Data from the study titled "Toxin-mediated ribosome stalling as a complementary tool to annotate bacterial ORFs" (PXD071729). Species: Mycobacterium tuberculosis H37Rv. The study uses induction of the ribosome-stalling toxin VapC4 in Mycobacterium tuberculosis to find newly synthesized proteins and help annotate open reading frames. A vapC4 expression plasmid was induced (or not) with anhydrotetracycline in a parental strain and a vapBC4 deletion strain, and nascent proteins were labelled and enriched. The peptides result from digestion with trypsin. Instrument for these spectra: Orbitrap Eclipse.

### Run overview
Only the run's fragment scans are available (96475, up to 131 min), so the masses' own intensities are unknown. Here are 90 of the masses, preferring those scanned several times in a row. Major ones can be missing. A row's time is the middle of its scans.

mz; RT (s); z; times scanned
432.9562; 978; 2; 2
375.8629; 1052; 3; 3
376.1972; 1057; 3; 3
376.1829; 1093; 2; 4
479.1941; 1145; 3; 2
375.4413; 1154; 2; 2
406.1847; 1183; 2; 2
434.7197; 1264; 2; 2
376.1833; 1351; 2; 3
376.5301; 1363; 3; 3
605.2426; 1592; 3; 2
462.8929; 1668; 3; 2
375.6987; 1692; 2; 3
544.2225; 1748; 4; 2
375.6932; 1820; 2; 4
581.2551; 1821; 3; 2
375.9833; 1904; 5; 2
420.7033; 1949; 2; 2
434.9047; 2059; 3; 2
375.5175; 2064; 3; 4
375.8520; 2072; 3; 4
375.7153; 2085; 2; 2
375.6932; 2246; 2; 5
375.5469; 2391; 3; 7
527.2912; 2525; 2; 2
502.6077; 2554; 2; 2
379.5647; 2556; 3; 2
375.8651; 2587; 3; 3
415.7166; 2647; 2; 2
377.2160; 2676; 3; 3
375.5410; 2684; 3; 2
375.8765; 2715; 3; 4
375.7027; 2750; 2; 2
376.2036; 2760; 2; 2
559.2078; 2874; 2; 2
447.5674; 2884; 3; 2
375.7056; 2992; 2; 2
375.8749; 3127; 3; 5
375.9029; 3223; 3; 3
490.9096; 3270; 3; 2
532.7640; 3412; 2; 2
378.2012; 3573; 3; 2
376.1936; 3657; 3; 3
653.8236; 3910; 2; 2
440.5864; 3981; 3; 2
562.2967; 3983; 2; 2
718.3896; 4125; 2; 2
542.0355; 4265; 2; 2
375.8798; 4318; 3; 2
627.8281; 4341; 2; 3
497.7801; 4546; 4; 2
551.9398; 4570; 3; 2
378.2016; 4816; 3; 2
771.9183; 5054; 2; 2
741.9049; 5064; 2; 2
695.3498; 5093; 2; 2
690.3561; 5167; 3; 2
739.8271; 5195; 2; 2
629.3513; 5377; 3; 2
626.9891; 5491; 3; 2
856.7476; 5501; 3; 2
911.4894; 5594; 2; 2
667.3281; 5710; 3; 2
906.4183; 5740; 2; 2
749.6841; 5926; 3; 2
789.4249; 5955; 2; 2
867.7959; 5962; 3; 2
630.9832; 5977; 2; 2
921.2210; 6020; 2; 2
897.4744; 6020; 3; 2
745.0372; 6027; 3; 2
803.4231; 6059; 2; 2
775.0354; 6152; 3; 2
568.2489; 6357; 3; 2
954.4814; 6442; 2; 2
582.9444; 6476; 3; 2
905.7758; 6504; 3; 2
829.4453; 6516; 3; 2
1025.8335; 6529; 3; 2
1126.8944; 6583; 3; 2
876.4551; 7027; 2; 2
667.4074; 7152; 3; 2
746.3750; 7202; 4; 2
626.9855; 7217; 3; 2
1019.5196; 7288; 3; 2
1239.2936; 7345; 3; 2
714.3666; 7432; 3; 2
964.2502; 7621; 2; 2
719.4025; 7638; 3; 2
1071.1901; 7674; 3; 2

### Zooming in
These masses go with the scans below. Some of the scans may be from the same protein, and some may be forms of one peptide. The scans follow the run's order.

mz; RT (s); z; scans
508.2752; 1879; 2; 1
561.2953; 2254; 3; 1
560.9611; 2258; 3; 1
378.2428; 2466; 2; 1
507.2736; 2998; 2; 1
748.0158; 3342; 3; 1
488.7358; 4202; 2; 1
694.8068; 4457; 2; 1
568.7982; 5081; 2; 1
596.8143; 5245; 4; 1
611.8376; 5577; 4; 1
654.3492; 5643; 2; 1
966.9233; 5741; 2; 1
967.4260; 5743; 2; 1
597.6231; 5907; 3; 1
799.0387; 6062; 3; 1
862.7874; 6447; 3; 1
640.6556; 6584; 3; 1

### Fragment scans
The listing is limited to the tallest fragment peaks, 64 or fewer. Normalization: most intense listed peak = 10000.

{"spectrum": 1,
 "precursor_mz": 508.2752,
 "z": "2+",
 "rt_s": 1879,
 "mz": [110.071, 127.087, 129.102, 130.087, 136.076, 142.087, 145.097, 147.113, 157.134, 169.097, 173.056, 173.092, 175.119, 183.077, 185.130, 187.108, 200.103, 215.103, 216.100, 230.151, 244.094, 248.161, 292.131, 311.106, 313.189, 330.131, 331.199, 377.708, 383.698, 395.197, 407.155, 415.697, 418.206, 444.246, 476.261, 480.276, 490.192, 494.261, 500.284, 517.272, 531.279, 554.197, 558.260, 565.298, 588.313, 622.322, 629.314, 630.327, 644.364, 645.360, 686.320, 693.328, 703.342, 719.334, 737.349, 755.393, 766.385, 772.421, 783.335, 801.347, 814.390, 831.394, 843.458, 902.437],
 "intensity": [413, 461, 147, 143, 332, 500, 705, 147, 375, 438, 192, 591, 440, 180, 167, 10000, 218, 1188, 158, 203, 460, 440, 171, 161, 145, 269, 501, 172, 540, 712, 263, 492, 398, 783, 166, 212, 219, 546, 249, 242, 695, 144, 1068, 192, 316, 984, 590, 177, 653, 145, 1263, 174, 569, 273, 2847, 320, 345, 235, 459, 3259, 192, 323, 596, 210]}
Proposed peptide: TAAQLSPAEK (prob. 0.90)
Ion assignments: [(147.113, "y1"), (444.246, "y4"), (531.279, "y5"), (644.364, "y6"), (772.421, "y7"), (843.458, "y8"), (173.092, "b2"), (129.102, "y1-H2O"), (130.087, "y1-NH3"), (755.393, "y7-NH3"), (377.708, "y7-H2O²⁺"), (145.097, "a2")]
Probably co-isolated: LAQDAVAGDR, 2+, precursor 508.26. Ions: y1 175.119, b2 185.130, b3 313.189, y4 418.206, y5 517.272, y6 588.313, y7 703.342, y8 831.394, y9 902.437

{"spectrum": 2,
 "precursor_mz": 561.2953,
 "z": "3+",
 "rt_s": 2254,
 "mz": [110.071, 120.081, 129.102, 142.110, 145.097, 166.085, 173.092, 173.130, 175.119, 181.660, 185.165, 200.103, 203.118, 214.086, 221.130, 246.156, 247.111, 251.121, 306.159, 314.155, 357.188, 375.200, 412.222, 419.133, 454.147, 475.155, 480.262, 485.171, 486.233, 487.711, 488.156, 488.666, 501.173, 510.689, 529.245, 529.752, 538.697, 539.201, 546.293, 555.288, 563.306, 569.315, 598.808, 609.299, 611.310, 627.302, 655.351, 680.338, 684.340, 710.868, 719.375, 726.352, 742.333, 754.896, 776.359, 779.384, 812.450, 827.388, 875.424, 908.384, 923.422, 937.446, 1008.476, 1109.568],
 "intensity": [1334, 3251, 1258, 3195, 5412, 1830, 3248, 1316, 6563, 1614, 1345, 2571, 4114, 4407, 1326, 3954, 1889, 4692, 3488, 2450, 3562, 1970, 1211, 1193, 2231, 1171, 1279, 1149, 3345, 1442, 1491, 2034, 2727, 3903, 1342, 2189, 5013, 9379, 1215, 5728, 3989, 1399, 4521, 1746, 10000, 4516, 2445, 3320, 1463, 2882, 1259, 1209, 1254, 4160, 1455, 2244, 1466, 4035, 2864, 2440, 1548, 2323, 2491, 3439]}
Proposed peptide: TAAQLSPAEKDAVSHR picked at isotope +1 (prob. 0.99)
Ion assignments: [(175.119, "y1"), (569.315, "y5"), (684.340, "y6"), (812.450, "y7"), (1109.568, "y10"), (555.288, "y10²⁺"), (598.808, "y11²⁺"), (655.351, "y12²⁺"), (719.375, "y13²⁺"), (754.896, "y14²⁺"), (173.092, "b2"), (480.262, "y4-H2O"), (710.868, "y13-NH3²⁺"), (145.097, "a2"), (110.071, "immonium H")]

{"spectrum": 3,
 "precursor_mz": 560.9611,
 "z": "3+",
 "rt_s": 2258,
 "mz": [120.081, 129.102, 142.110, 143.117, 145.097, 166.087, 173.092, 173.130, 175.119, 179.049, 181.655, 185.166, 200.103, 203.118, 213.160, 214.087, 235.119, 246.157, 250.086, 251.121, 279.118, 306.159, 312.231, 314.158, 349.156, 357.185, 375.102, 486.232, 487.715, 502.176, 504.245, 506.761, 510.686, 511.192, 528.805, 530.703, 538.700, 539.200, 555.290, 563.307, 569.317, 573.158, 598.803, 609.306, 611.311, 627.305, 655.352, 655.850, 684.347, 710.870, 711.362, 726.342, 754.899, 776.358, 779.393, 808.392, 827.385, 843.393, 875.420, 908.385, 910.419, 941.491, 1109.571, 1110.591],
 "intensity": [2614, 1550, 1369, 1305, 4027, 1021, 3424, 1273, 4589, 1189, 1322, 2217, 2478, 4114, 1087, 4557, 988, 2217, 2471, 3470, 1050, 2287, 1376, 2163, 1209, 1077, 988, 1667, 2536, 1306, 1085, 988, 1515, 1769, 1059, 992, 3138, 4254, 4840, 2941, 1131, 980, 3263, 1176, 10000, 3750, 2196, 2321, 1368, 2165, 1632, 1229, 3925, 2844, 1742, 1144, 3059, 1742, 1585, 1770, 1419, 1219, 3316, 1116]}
Proposed peptide: TAAQLSPAEKDAVSHR (prob. 0.99)
Ion assignments: [(175.119, "y1"), (569.317, "y5"), (684.347, "y6"), (941.491, "y8"), (506.761, "y9²⁺"), (1109.571, "y10"), (555.290, "y10²⁺"), (598.803, "y11²⁺"), (655.352, "y12²⁺"), (754.899, "y14²⁺"), (173.092, "b2"), (710.870, "y13-NH3²⁺"), (145.097, "a2"), (655.850, "y12²⁺ iso1")]

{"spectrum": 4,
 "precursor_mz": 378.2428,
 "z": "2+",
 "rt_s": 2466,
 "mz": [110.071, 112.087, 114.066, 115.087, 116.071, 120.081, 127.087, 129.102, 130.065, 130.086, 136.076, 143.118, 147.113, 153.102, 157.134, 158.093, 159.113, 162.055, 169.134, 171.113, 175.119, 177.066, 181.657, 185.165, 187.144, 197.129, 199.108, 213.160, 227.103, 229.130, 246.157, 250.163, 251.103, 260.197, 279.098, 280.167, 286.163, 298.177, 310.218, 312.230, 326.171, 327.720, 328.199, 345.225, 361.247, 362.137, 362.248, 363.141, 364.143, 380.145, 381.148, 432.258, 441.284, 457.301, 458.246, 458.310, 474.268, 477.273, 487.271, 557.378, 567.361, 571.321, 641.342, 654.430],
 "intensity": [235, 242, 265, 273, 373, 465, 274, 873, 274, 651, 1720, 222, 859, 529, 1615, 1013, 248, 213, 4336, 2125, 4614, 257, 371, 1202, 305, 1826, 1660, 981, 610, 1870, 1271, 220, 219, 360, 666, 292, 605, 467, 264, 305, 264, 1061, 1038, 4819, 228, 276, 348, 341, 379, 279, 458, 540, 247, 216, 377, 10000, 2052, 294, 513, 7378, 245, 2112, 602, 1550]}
Proposed peptide: TPVIVAR (prob. 0.99)
Ion assignments: [(175.119, "y1"), (246.157, "y2"), (345.225, "y3"), (458.310, "y4"), (557.378, "y5"), (654.430, "y6"), (327.720, "y6²⁺"), (199.108, "b2"), (298.177, "b3"), (158.093, "y1-NH3"), (229.130, "y2-NH3"), (328.199, "y3-NH3"), (441.284, "y4-NH3"), (280.167, "b3-H2O"), (171.113, "a2"), (169.134, "internal-PV-CO"), (185.165, "internal-VI-CO"), (197.129, "internal-PV"), (213.160, "internal-VI"), (312.230, "internal-VIV"), (112.087, "immonium R-NH3")]

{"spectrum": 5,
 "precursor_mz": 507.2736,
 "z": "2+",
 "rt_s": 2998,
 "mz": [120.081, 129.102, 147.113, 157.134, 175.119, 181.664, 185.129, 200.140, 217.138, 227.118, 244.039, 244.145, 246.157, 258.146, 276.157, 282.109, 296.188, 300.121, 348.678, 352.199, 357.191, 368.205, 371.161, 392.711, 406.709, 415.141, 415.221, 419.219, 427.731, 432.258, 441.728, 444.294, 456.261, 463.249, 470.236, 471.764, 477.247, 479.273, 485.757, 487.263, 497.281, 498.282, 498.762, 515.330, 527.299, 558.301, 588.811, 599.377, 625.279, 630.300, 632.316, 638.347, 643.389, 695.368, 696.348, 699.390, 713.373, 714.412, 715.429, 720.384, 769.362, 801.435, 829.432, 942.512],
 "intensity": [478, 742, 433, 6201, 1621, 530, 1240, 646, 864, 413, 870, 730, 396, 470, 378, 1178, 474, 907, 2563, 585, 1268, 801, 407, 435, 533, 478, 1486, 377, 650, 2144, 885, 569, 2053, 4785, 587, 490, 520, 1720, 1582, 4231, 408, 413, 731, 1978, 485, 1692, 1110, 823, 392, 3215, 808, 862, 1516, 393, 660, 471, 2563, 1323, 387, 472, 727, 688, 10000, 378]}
Proposed peptide: DSPAAQVAVR (prob. 0.40)
Ion assignments: [(175.119, "y1"), (444.294, "y4"), (643.389, "y6"), (300.121, "b3"), (371.161, "b4"), (282.109, "b3-H2O"), (498.762, "parent-NH3²⁺")]

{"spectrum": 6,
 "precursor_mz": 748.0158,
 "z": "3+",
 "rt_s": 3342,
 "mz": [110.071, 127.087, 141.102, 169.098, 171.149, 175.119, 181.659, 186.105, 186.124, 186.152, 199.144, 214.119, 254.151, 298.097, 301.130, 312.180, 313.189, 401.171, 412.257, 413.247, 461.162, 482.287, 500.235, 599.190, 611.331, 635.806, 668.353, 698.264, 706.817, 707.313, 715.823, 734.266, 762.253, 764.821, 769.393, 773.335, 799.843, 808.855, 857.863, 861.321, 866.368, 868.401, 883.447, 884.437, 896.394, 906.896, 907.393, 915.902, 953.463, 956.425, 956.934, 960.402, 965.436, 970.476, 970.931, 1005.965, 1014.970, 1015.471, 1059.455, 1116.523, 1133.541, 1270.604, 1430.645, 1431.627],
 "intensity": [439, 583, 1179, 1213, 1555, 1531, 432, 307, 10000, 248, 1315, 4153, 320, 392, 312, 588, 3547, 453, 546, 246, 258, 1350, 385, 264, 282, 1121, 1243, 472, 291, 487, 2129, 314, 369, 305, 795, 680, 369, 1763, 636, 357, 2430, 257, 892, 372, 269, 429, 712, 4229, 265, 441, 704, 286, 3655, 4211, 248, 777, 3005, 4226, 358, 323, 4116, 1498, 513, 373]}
Proposed peptide: NVVVVDADC(+57.02)HYSNTGEGLHR (prob. 0.99)
Ion assignments: [(175.119, "y1"), (312.180, "y2"), (482.287, "y4"), (611.331, "y5"), (668.353, "y6"), (769.393, "y7"), (883.447, "y8"), (970.476, "y9"), (1133.541, "y10"), (1270.604, "y11"), (635.806, "y11²⁺"), (1430.645, "y12"), (715.823, "y12²⁺"), (773.335, "y13²⁺"), (808.855, "y14²⁺"), (866.368, "y15²⁺"), (915.902, "y16²⁺"), (965.436, "y17²⁺"), (1014.970, "y18²⁺"), (214.119, "b2"), (313.189, "b3"), (412.257, "b4"), (1116.523, "y10-NH3"), (706.817, "y12-H2O²⁺"), (707.313, "y12-NH3²⁺"), (764.821, "y13-NH3²⁺"), (799.843, "y14-H2O²⁺"), (857.863, "y15-NH3²⁺"), (906.896, "y16-H2O²⁺"), (907.393, "y16-NH3²⁺"), (956.425, "y17-H2O²⁺"), (1005.965, "y18-H2O²⁺"), (956.934, "b18-H2O²⁺"), (186.124, "a2"), (171.149, "internal-VV-CO"), (199.144, "internal-VV"), (298.097, "internal-C(+57.02)H"), (301.130, "internal-HY"), (401.171, "internal-VDAD"), (461.162, "internal-C(+57.02)HY"), (110.071, "immonium H"), (1015.471, "y18²⁺ iso1")]

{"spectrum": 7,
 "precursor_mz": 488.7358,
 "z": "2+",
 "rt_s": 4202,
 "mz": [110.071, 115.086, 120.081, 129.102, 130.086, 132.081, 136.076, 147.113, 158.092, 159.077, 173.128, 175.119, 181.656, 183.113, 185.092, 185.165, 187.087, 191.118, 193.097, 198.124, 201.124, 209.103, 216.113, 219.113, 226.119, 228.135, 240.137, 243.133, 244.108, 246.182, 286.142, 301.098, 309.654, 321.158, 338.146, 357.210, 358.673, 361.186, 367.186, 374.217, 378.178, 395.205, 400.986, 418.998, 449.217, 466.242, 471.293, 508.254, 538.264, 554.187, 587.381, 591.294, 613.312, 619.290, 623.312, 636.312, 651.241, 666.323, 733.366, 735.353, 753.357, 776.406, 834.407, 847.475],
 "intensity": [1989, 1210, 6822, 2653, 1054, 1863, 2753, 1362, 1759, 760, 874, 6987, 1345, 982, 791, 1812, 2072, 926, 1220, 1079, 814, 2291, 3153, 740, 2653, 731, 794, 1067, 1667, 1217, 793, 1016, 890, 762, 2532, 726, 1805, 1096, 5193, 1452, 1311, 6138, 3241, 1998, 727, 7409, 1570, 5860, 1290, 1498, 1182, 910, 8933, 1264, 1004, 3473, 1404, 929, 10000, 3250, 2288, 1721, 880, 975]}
Proposed peptide: GWPQFADR (prob. 0.99)
Ion assignments: [(175.119, "y1"), (361.186, "y3"), (508.254, "y4"), (636.312, "y5"), (733.366, "y6"), (367.186, "y6²⁺"), (244.108, "b2"), (158.092, "y1-NH3"), (619.290, "y5-NH3"), (309.654, "y5-H2O²⁺"), (358.673, "y6-NH3²⁺"), (216.113, "a2"), (120.081, "immonium F")]
Probably co-isolated: AHELSAGSVFAGYR, 3+, precursor 488.91. Ions: b2 209.103, b3 338.146, y3 395.205, y4 466.242, b5 538.264, y5 613.312, b7 666.323, b8 753.357

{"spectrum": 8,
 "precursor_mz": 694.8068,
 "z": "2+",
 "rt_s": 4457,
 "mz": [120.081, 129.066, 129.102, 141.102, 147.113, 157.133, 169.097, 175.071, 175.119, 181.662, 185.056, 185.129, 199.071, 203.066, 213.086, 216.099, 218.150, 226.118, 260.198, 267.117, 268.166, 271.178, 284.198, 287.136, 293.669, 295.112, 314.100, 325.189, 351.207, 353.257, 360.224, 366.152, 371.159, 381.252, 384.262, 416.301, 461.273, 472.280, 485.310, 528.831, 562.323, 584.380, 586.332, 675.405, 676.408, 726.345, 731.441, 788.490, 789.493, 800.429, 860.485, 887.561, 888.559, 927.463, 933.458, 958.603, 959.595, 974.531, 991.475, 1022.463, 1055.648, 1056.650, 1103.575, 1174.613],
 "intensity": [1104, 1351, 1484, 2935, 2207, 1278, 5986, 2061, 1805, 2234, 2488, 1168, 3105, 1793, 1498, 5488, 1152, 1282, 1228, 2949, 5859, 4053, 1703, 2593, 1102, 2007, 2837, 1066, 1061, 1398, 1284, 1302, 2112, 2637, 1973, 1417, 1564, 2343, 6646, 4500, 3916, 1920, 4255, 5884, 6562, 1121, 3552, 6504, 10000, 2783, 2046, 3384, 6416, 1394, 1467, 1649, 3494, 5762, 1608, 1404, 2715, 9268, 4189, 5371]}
Proposed peptide: M(+15.99)FAC(+57.02)FDQPDLK picked at isotope +1 (prob. 0.70)
Ion assignments: [(147.113, "y1"), (260.198, "y2"), (472.280, "y4"), (1022.463, "y8"), (295.112, "b2"), (366.152, "b3"), (129.102, "y1-H2O"), (267.117, "a2"), (120.081, "immonium F")]

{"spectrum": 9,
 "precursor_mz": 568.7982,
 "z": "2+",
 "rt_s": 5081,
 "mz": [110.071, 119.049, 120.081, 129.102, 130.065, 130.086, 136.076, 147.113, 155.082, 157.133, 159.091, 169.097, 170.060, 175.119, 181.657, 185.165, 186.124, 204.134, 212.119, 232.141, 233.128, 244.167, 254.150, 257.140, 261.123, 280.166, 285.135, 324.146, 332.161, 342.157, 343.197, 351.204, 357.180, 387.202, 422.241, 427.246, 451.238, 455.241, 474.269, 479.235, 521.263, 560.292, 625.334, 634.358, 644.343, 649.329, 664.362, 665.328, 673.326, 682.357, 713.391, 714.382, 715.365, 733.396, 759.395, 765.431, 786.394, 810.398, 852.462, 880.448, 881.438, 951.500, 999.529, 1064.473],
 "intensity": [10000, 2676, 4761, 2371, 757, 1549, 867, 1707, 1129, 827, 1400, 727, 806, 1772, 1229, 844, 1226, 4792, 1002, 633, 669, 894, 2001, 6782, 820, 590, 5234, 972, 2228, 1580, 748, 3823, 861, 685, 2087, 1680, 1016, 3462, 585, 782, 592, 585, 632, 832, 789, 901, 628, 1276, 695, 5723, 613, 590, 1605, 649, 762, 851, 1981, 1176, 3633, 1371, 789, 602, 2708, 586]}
Proposed peptide: HFGLPYAFGK (prob. 0.99)
Ion assignments: [(147.113, "y1"), (204.134, "y2"), (351.204, "y3"), (422.241, "y4"), (682.357, "y6"), (852.462, "y8"), (999.529, "y9"), (285.135, "b2"), (342.157, "b3"), (455.241, "b4"), (786.394, "b7"), (129.102, "y1-H2O"), (130.086, "y1-NH3"), (186.124, "y2-H2O"), (665.328, "y6-NH3"), (324.146, "b3-H2O"), (257.140, "a2"), (427.246, "a4"), (233.128, "internal-PY-CO"), (261.123, "internal-PY"), (332.161, "internal-PYA"), (110.071, "immonium H"), (120.081, "immonium F"), (136.076, "immonium Y")]

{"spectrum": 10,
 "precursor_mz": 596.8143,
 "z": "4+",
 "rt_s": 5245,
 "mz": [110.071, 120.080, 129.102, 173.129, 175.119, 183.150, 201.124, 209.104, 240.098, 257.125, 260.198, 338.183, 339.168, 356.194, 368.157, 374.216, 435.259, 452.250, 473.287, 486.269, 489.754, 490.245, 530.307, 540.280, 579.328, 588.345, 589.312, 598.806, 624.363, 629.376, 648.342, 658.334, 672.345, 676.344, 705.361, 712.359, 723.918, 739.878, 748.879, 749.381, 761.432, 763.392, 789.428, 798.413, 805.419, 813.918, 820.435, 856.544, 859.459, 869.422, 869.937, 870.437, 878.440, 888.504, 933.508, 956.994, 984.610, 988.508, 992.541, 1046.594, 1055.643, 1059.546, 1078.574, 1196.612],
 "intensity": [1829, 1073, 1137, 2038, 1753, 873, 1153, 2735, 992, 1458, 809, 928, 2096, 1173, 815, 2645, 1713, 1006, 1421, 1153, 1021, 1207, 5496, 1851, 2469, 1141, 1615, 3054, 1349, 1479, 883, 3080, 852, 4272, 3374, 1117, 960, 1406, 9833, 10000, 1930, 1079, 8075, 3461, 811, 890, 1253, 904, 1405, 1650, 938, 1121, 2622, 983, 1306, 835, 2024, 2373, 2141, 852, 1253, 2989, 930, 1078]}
Proposed peptide: ARDFVSLVSGGVHAETEVGVAQR (prob. 0.99)
Ion assignments: [(175.119, "y1"), (374.216, "y3"), (473.287, "y4"), (530.307, "y5"), (629.376, "y6"), (859.459, "y8"), (988.508, "y9"), (1059.546, "y10"), (1196.612, "y11"), (598.806, "y11²⁺"), (648.342, "y12²⁺"), (705.361, "y14²⁺"), (748.879, "y15²⁺"), (798.413, "y16²⁺"), (490.245, "b4"), (589.312, "b5"), (676.344, "b6"), (789.428, "b7"), (888.504, "b8"), (763.392, "b15²⁺"), (813.918, "b16²⁺"), (878.440, "b17²⁺"), (739.878, "y15-H2O²⁺"), (658.334, "b6-H2O"), (761.432, "a7"), (173.129, "internal-SL-CO"), (201.124, "internal-SL"), (209.104, "internal-HA"), (356.194, "internal-GVAQ"), (110.071, "immonium H"), (120.080, "immonium F"), (749.381, "y15²⁺ iso1")]

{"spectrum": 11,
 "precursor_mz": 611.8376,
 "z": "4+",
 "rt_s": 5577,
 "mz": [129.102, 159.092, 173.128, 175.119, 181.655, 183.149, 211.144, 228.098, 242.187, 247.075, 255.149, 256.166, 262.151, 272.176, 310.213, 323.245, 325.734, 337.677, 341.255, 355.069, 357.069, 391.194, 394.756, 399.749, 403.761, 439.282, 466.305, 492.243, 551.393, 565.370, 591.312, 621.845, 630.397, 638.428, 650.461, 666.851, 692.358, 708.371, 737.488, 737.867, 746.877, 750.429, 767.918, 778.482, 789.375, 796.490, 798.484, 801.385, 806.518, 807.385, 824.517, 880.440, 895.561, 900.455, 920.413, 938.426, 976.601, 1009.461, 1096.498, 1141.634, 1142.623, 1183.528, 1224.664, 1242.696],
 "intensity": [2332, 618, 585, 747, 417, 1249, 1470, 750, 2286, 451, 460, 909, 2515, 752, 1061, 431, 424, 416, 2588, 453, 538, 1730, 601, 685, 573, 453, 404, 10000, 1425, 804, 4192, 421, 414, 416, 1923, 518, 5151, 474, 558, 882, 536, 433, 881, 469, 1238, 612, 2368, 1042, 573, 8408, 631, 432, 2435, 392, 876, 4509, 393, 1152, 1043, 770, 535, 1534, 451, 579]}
Proposed peptide: VHREELDVSGPITNVPALVGVSR (prob. 0.60)
Ion assignments: [(175.119, "y1"), (262.151, "y2"), (630.397, "y6"), (798.484, "y8"), (399.749, "y8²⁺"), (666.851, "b12²⁺"), (708.371, "b13-H2O²⁺")]
Probably co-isolated: LKVPLVSSAMDTVTESR, 3+, precursor 611.66. Ions: b2 242.187, b3 341.255, y3 391.194, y4 492.243, b5 551.393, y5 591.312, b6 650.461, y6 692.358, b7 737.488, y7 807.385, b9 895.561, y8 938.426, y9 1009.461, y10 1096.498, b11 1141.634, y11 1183.528

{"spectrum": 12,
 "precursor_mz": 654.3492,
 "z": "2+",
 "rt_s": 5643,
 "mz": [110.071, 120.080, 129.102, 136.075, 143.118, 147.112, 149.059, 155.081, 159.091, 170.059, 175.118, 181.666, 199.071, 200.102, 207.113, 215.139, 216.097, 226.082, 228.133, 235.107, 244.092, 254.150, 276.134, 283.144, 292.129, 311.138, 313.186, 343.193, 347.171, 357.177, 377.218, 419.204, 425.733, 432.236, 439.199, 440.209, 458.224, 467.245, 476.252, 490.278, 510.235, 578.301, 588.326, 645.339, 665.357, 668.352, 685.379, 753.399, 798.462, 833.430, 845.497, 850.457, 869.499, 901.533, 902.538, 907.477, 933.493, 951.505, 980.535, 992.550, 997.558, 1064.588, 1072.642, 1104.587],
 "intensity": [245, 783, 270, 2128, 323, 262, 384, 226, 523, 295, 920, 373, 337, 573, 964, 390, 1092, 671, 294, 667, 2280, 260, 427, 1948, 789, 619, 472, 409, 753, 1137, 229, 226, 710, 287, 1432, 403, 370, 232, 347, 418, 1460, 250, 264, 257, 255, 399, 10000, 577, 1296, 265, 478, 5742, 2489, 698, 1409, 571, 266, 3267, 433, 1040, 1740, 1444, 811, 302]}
Proposed peptide: YFQAIPGVWAR (prob. 0.99)
Ion assignments: [(175.118, "y1"), (432.236, "y3"), (588.326, "y5"), (685.379, "y6"), (343.193, "y6²⁺"), (798.462, "y7"), (869.499, "y8"), (997.558, "y9"), (311.138, "b2"), (439.199, "b3"), (510.235, "b4"), (668.352, "y6-NH3"), (980.535, "y9-NH3"), (283.144, "a2"), (645.339, "parent-H2O²⁺"), (155.081, "internal-PG"), (200.102, "internal-QA"), (254.150, "internal-PGV"), (276.134, "internal-FQ"), (313.186, "internal-QAI"), (347.171, "internal-FQA"), (120.080, "immonium F"), (136.075, "immonium Y"), (159.091, "immonium W")]
Probably co-isolated: NEITPGNFIFR, 2+, precursor 654.34. Ions: b2 244.092, b3 357.177, b4 458.224, y6 753.399, y7 850.457, y8 951.505, y9 1064.588

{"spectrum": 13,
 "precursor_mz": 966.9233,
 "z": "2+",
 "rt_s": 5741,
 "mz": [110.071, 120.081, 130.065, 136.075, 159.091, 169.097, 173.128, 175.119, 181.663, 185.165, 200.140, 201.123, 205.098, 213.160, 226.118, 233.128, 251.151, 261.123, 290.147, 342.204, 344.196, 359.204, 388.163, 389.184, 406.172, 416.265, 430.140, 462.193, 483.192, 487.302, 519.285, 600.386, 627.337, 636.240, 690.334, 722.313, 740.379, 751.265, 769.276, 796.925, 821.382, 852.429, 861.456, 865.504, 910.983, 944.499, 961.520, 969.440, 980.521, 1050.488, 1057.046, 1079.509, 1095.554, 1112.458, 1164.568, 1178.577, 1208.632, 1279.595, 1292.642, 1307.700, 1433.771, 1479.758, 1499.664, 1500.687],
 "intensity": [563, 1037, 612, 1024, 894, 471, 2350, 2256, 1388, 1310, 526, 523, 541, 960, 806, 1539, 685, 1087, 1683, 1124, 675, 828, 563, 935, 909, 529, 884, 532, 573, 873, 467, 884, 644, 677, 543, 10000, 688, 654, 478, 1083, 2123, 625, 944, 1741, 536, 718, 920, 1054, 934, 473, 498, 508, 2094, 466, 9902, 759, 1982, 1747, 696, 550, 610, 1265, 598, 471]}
Proposed peptide: GDGGFGYDPVFVPYGDDR (prob. 0.90)
Ion assignments: [(175.119, "y1"), (290.147, "y2"), (462.193, "y4"), (722.313, "y6"), (821.382, "y7"), (1164.568, "y10"), (1279.595, "y11"), (1499.664, "y13"), (769.276, "b8"), (1112.458, "b11"), (1050.488, "y9-NH3"), (636.240, "b7-H2O"), (751.265, "b8-H2O"), (205.098, "internal-GF"), (233.128, "internal-PY-CO"), (261.123, "internal-PY"), (344.196, "internal-PVF"), (120.081, "immonium F"), (136.075, "immonium Y")]

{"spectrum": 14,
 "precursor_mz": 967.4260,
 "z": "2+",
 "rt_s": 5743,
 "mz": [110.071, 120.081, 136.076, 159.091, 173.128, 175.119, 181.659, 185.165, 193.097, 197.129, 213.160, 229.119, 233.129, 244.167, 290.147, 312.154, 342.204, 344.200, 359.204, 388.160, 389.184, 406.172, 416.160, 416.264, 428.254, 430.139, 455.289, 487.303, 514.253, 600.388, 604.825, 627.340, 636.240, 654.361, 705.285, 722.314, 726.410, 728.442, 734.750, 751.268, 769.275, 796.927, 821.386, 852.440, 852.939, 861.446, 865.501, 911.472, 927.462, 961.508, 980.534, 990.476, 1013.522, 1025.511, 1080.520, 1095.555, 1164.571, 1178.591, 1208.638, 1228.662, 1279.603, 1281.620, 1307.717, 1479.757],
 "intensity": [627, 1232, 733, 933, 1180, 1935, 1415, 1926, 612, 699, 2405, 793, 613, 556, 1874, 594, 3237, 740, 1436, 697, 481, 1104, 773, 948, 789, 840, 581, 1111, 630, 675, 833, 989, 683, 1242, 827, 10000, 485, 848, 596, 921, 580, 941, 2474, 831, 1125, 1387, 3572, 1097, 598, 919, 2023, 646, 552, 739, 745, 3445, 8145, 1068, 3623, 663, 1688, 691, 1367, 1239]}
Proposed peptide: GDGGFGYDPVFVPYGDDR picked at isotope +1 (prob. 0.90)
Ion assignments: [(175.119, "y1"), (290.147, "y2"), (722.314, "y6"), (821.386, "y7"), (1164.571, "y10"), (1279.603, "y11"), (769.275, "b8"), (705.285, "y6-NH3"), (416.160, "b5-H2O"), (636.240, "b7-H2O"), (751.268, "b8-H2O"), (312.154, "internal-DPV"), (344.200, "internal-PVF"), (120.081, "immonium F"), (136.076, "immonium Y")]

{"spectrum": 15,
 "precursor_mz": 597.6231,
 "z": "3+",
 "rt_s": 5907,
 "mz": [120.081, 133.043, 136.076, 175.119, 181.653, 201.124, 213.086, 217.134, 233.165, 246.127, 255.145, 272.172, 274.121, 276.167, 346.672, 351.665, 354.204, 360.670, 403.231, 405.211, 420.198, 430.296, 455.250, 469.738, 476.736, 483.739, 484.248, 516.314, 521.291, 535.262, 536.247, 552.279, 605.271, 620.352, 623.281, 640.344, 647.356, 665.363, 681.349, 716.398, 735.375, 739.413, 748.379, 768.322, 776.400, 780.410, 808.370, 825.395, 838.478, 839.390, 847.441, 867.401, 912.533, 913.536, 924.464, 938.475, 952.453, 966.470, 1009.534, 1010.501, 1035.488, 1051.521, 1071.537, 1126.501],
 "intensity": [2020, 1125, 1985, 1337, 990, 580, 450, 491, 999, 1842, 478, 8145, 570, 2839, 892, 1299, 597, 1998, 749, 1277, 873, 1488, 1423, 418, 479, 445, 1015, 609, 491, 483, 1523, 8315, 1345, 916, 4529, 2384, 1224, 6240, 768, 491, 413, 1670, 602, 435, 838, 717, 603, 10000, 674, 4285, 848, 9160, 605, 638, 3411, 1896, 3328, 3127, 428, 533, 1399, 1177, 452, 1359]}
Proposed peptide: TRYDSPFVC(+57.02)IFETR (prob. 0.99)
Ion assignments: [(175.119, "y1"), (276.167, "y2"), (405.211, "y3"), (552.279, "y4"), (665.363, "y5"), (825.395, "y6"), (924.464, "y7"), (1071.537, "y8"), (536.247, "b4"), (623.281, "b5"), (360.670, "b6²⁺"), (867.401, "b7"), (966.470, "b8"), (483.739, "b8²⁺"), (1126.501, "b9"), (647.356, "y5-H2O"), (808.370, "y6-NH3"), (605.271, "b5-H2O"), (351.665, "b6-H2O²⁺"), (938.475, "a8"), (246.127, "internal-C(+57.02)I-CO"), (274.121, "internal-C(+57.02)I"), (120.081, "immonium F"), (133.043, "immonium C(cam)"), (136.076, "immonium Y")]
Probably co-isolated: GHPDVFDALVVGVPDPR, 3+, precursor 597.31. Ions: y2 272.172, y6 640.344, y7 739.413, y8 838.478, b9 952.453, b10 1051.521

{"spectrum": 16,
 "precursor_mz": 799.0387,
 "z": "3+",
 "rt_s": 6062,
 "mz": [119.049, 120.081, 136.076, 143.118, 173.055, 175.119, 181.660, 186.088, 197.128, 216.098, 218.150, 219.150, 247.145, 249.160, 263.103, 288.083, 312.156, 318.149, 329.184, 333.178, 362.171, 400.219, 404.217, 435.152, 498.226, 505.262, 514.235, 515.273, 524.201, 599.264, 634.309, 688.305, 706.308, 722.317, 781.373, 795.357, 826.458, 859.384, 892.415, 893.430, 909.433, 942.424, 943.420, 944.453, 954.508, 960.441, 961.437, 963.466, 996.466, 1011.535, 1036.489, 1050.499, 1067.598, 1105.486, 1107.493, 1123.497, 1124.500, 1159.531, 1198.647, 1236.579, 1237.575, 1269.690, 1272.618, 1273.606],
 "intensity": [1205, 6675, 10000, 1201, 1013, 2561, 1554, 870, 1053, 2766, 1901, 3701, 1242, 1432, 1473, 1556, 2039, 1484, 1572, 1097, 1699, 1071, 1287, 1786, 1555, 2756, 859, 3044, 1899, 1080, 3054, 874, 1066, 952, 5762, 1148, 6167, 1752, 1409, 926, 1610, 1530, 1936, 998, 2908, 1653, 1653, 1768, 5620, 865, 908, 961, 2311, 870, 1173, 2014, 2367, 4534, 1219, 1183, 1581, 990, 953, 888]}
Proposed peptide: FVDPVDGETYLYSQFETADAK (prob. 0.99)
Ion assignments: [(218.150, "y2"), (333.178, "y3"), (404.217, "y4"), (505.262, "y5"), (634.309, "y6"), (781.373, "y7"), (909.433, "y8"), (996.466, "y9"), (1159.531, "y10"), (1272.618, "y11"), (247.145, "b2"), (362.171, "b3"), (859.384, "b8"), (960.441, "b9"), (1123.497, "b10"), (1236.579, "b11"), (892.415, "y8-NH3"), (942.424, "b9-H2O"), (1105.486, "b10-H2O"), (219.150, "a2"), (173.055, "internal-DG"), (197.128, "internal-PV"), (312.156, "internal-VDP"), (599.264, "internal-PVDGET"), (120.081, "immonium F"), (136.076, "immonium Y"), (961.437, "b9 iso1"), (1124.500, "b10 iso1"), (1237.575, "b11 iso1")]
Probably co-isolated: TNLAMLQPTIPGWR, 2+, precursor 799.43. Ions: y1 175.119, b2 216.098, b3 329.184, b4 400.219, y4 515.273, y7 826.458, y9 1067.598, y10 1198.647

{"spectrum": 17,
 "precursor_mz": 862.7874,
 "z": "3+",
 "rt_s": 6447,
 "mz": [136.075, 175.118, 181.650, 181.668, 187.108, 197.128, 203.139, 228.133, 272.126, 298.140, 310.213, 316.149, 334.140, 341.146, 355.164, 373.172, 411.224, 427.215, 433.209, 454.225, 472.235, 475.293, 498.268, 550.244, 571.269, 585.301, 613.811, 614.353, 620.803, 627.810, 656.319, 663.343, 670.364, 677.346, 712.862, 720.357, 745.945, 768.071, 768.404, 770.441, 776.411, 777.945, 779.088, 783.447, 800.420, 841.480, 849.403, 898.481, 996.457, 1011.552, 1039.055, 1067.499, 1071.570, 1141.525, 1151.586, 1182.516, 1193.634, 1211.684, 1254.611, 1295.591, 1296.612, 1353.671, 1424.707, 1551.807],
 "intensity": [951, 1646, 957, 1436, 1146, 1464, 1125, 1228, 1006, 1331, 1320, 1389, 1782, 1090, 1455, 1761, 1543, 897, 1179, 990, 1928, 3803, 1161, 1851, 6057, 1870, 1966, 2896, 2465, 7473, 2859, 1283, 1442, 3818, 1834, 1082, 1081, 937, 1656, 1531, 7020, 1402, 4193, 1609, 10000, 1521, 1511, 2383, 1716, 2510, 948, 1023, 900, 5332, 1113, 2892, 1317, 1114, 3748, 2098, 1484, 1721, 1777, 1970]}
Proposed peptide: STTTVVFDALPGADTVIDISAHTVR (prob. 0.90)
Ion assignments: [(175.118, "y1"), (670.364, "y6"), (783.447, "y7"), (898.481, "y8"), (1011.552, "y9"), (1211.684, "y11"), (1551.807, "y15"), (776.411, "y15²⁺"), (272.126, "b3-H2O"), (373.172, "b4-H2O"), (472.235, "b5-H2O")]
Probably co-isolated: DVTIIDAFEAVGAC(+57.02)SR, 2+, precursor 862.42. Ions: b3 316.149, y5 550.244, y9 996.457, y10 1067.499, y11 1182.516

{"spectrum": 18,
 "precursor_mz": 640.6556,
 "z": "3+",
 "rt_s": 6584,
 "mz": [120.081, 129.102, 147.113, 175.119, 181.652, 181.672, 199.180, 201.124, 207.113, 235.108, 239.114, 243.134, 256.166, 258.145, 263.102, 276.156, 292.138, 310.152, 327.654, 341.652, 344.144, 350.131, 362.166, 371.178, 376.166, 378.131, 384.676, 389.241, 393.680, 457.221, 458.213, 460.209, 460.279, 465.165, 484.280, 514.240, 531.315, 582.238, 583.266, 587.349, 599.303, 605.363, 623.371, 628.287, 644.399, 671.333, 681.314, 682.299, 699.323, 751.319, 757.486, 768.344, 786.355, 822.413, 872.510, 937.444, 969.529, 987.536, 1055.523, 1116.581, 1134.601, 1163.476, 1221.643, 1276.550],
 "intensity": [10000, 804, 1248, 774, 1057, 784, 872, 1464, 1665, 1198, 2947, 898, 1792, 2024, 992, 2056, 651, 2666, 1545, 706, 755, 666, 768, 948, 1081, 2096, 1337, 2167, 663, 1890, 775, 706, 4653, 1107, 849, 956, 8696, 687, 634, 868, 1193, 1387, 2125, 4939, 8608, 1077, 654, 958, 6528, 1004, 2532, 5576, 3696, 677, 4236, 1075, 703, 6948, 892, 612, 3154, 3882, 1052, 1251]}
Proposed peptide: THAFGNASFDDLLAALEK (prob. 0.99)
Ion assignments: [(147.113, "y1"), (276.156, "y2"), (389.241, "y3"), (460.279, "y4"), (531.315, "y5"), (644.399, "y6"), (757.486, "y7"), (872.510, "y8"), (987.536, "y9"), (1134.601, "y10"), (1221.643, "y11"), (239.114, "b2"), (310.152, "b3"), (457.221, "b4"), (514.240, "b5"), (628.287, "b6"), (699.323, "b7"), (786.355, "b8"), (393.680, "b8²⁺"), (1163.476, "b11"), (582.238, "b11²⁺"), (1276.550, "b12"), (129.102, "y1-H2O"), (258.145, "y2-H2O"), (969.529, "y9-H2O"), (1116.581, "y10-H2O"), (292.138, "b3-H2O"), (681.314, "b7-H2O"), (682.299, "b7-NH3"), (341.652, "b7-NH3²⁺"), (768.344, "b8-H2O"), (384.676, "b8-H2O²⁺"), (458.213, "b9-H2O²⁺"), (207.113, "internal-SF-CO"), (235.108, "internal-SF"), (243.134, "internal-LE"), (256.166, "internal-LAA"), (263.102, "internal-FD"), (344.144, "internal-DDL"), (378.131, "internal-FDD"), (465.165, "internal-SFDD"), (120.081, "immonium F")]

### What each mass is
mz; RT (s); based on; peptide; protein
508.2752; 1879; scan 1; TAAQLSPAEK; Rv1341
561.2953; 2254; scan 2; TAAQLSPAEKDAVSHR picked at isotope +1; Rv1341
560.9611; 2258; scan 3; TAAQLSPAEKDAVSHR; Rv1341
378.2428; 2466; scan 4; TPVIVAR; Rv2623
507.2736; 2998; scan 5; DSPAAQVAVR (only a guess); Rv2623, if the peptide is right
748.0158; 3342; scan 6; NVVVVDADC(+57.02)HYSNTGEGLHR; pepN
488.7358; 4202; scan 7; GWPQFADR; pepN
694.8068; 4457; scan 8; M(+15.99)FAC(+57.02)FDQPDLK picked at isotope +1 (uncertain); pepN, if the peptide is right
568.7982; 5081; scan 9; HFGLPYAFGK; pepN
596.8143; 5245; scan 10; ARDFVSLVSGGVHAETEVGVAQR; pepN
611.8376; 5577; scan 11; VHREELDVSGPITNVPALVGVSR (uncertain); pepN, if the peptide is right
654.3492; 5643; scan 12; YFQAIPGVWAR; pepN
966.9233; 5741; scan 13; GDGGFGYDPVFVPYGDDR; Rv1341
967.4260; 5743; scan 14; GDGGFGYDPVFVPYGDDR picked at isotope +1; Rv1341
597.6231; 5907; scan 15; TRYDSPFVC(+57.02)IFETR; SnoaL-like domain-containing protein (P96818)
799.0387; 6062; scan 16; FVDPVDGETYLYSQFETADAK; pepN
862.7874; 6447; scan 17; STTTVVFDALPGADTVIDISAHTVR; pepN
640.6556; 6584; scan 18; THAFGNASFDDLLAALEK; pepN

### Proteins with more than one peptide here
- Scans 1, 2, 3, 13 and 14: 3 peptides of dITP/XTP pyrophosphatase (Rv1341, P9WMR7). These scans cover residues 154-187 of its 204 residues.
- Scans 6, 7, 9, 10, 12, 16, 17 and 18: 8 peptides of Aminopeptidase N (pepN, L7N655). These scans cover residues 43-67, 96-136, 244-253, 414-431, 585-607, 629-636 and 787-797 of its 861 residues. Scans 8 and 11 may belong here too.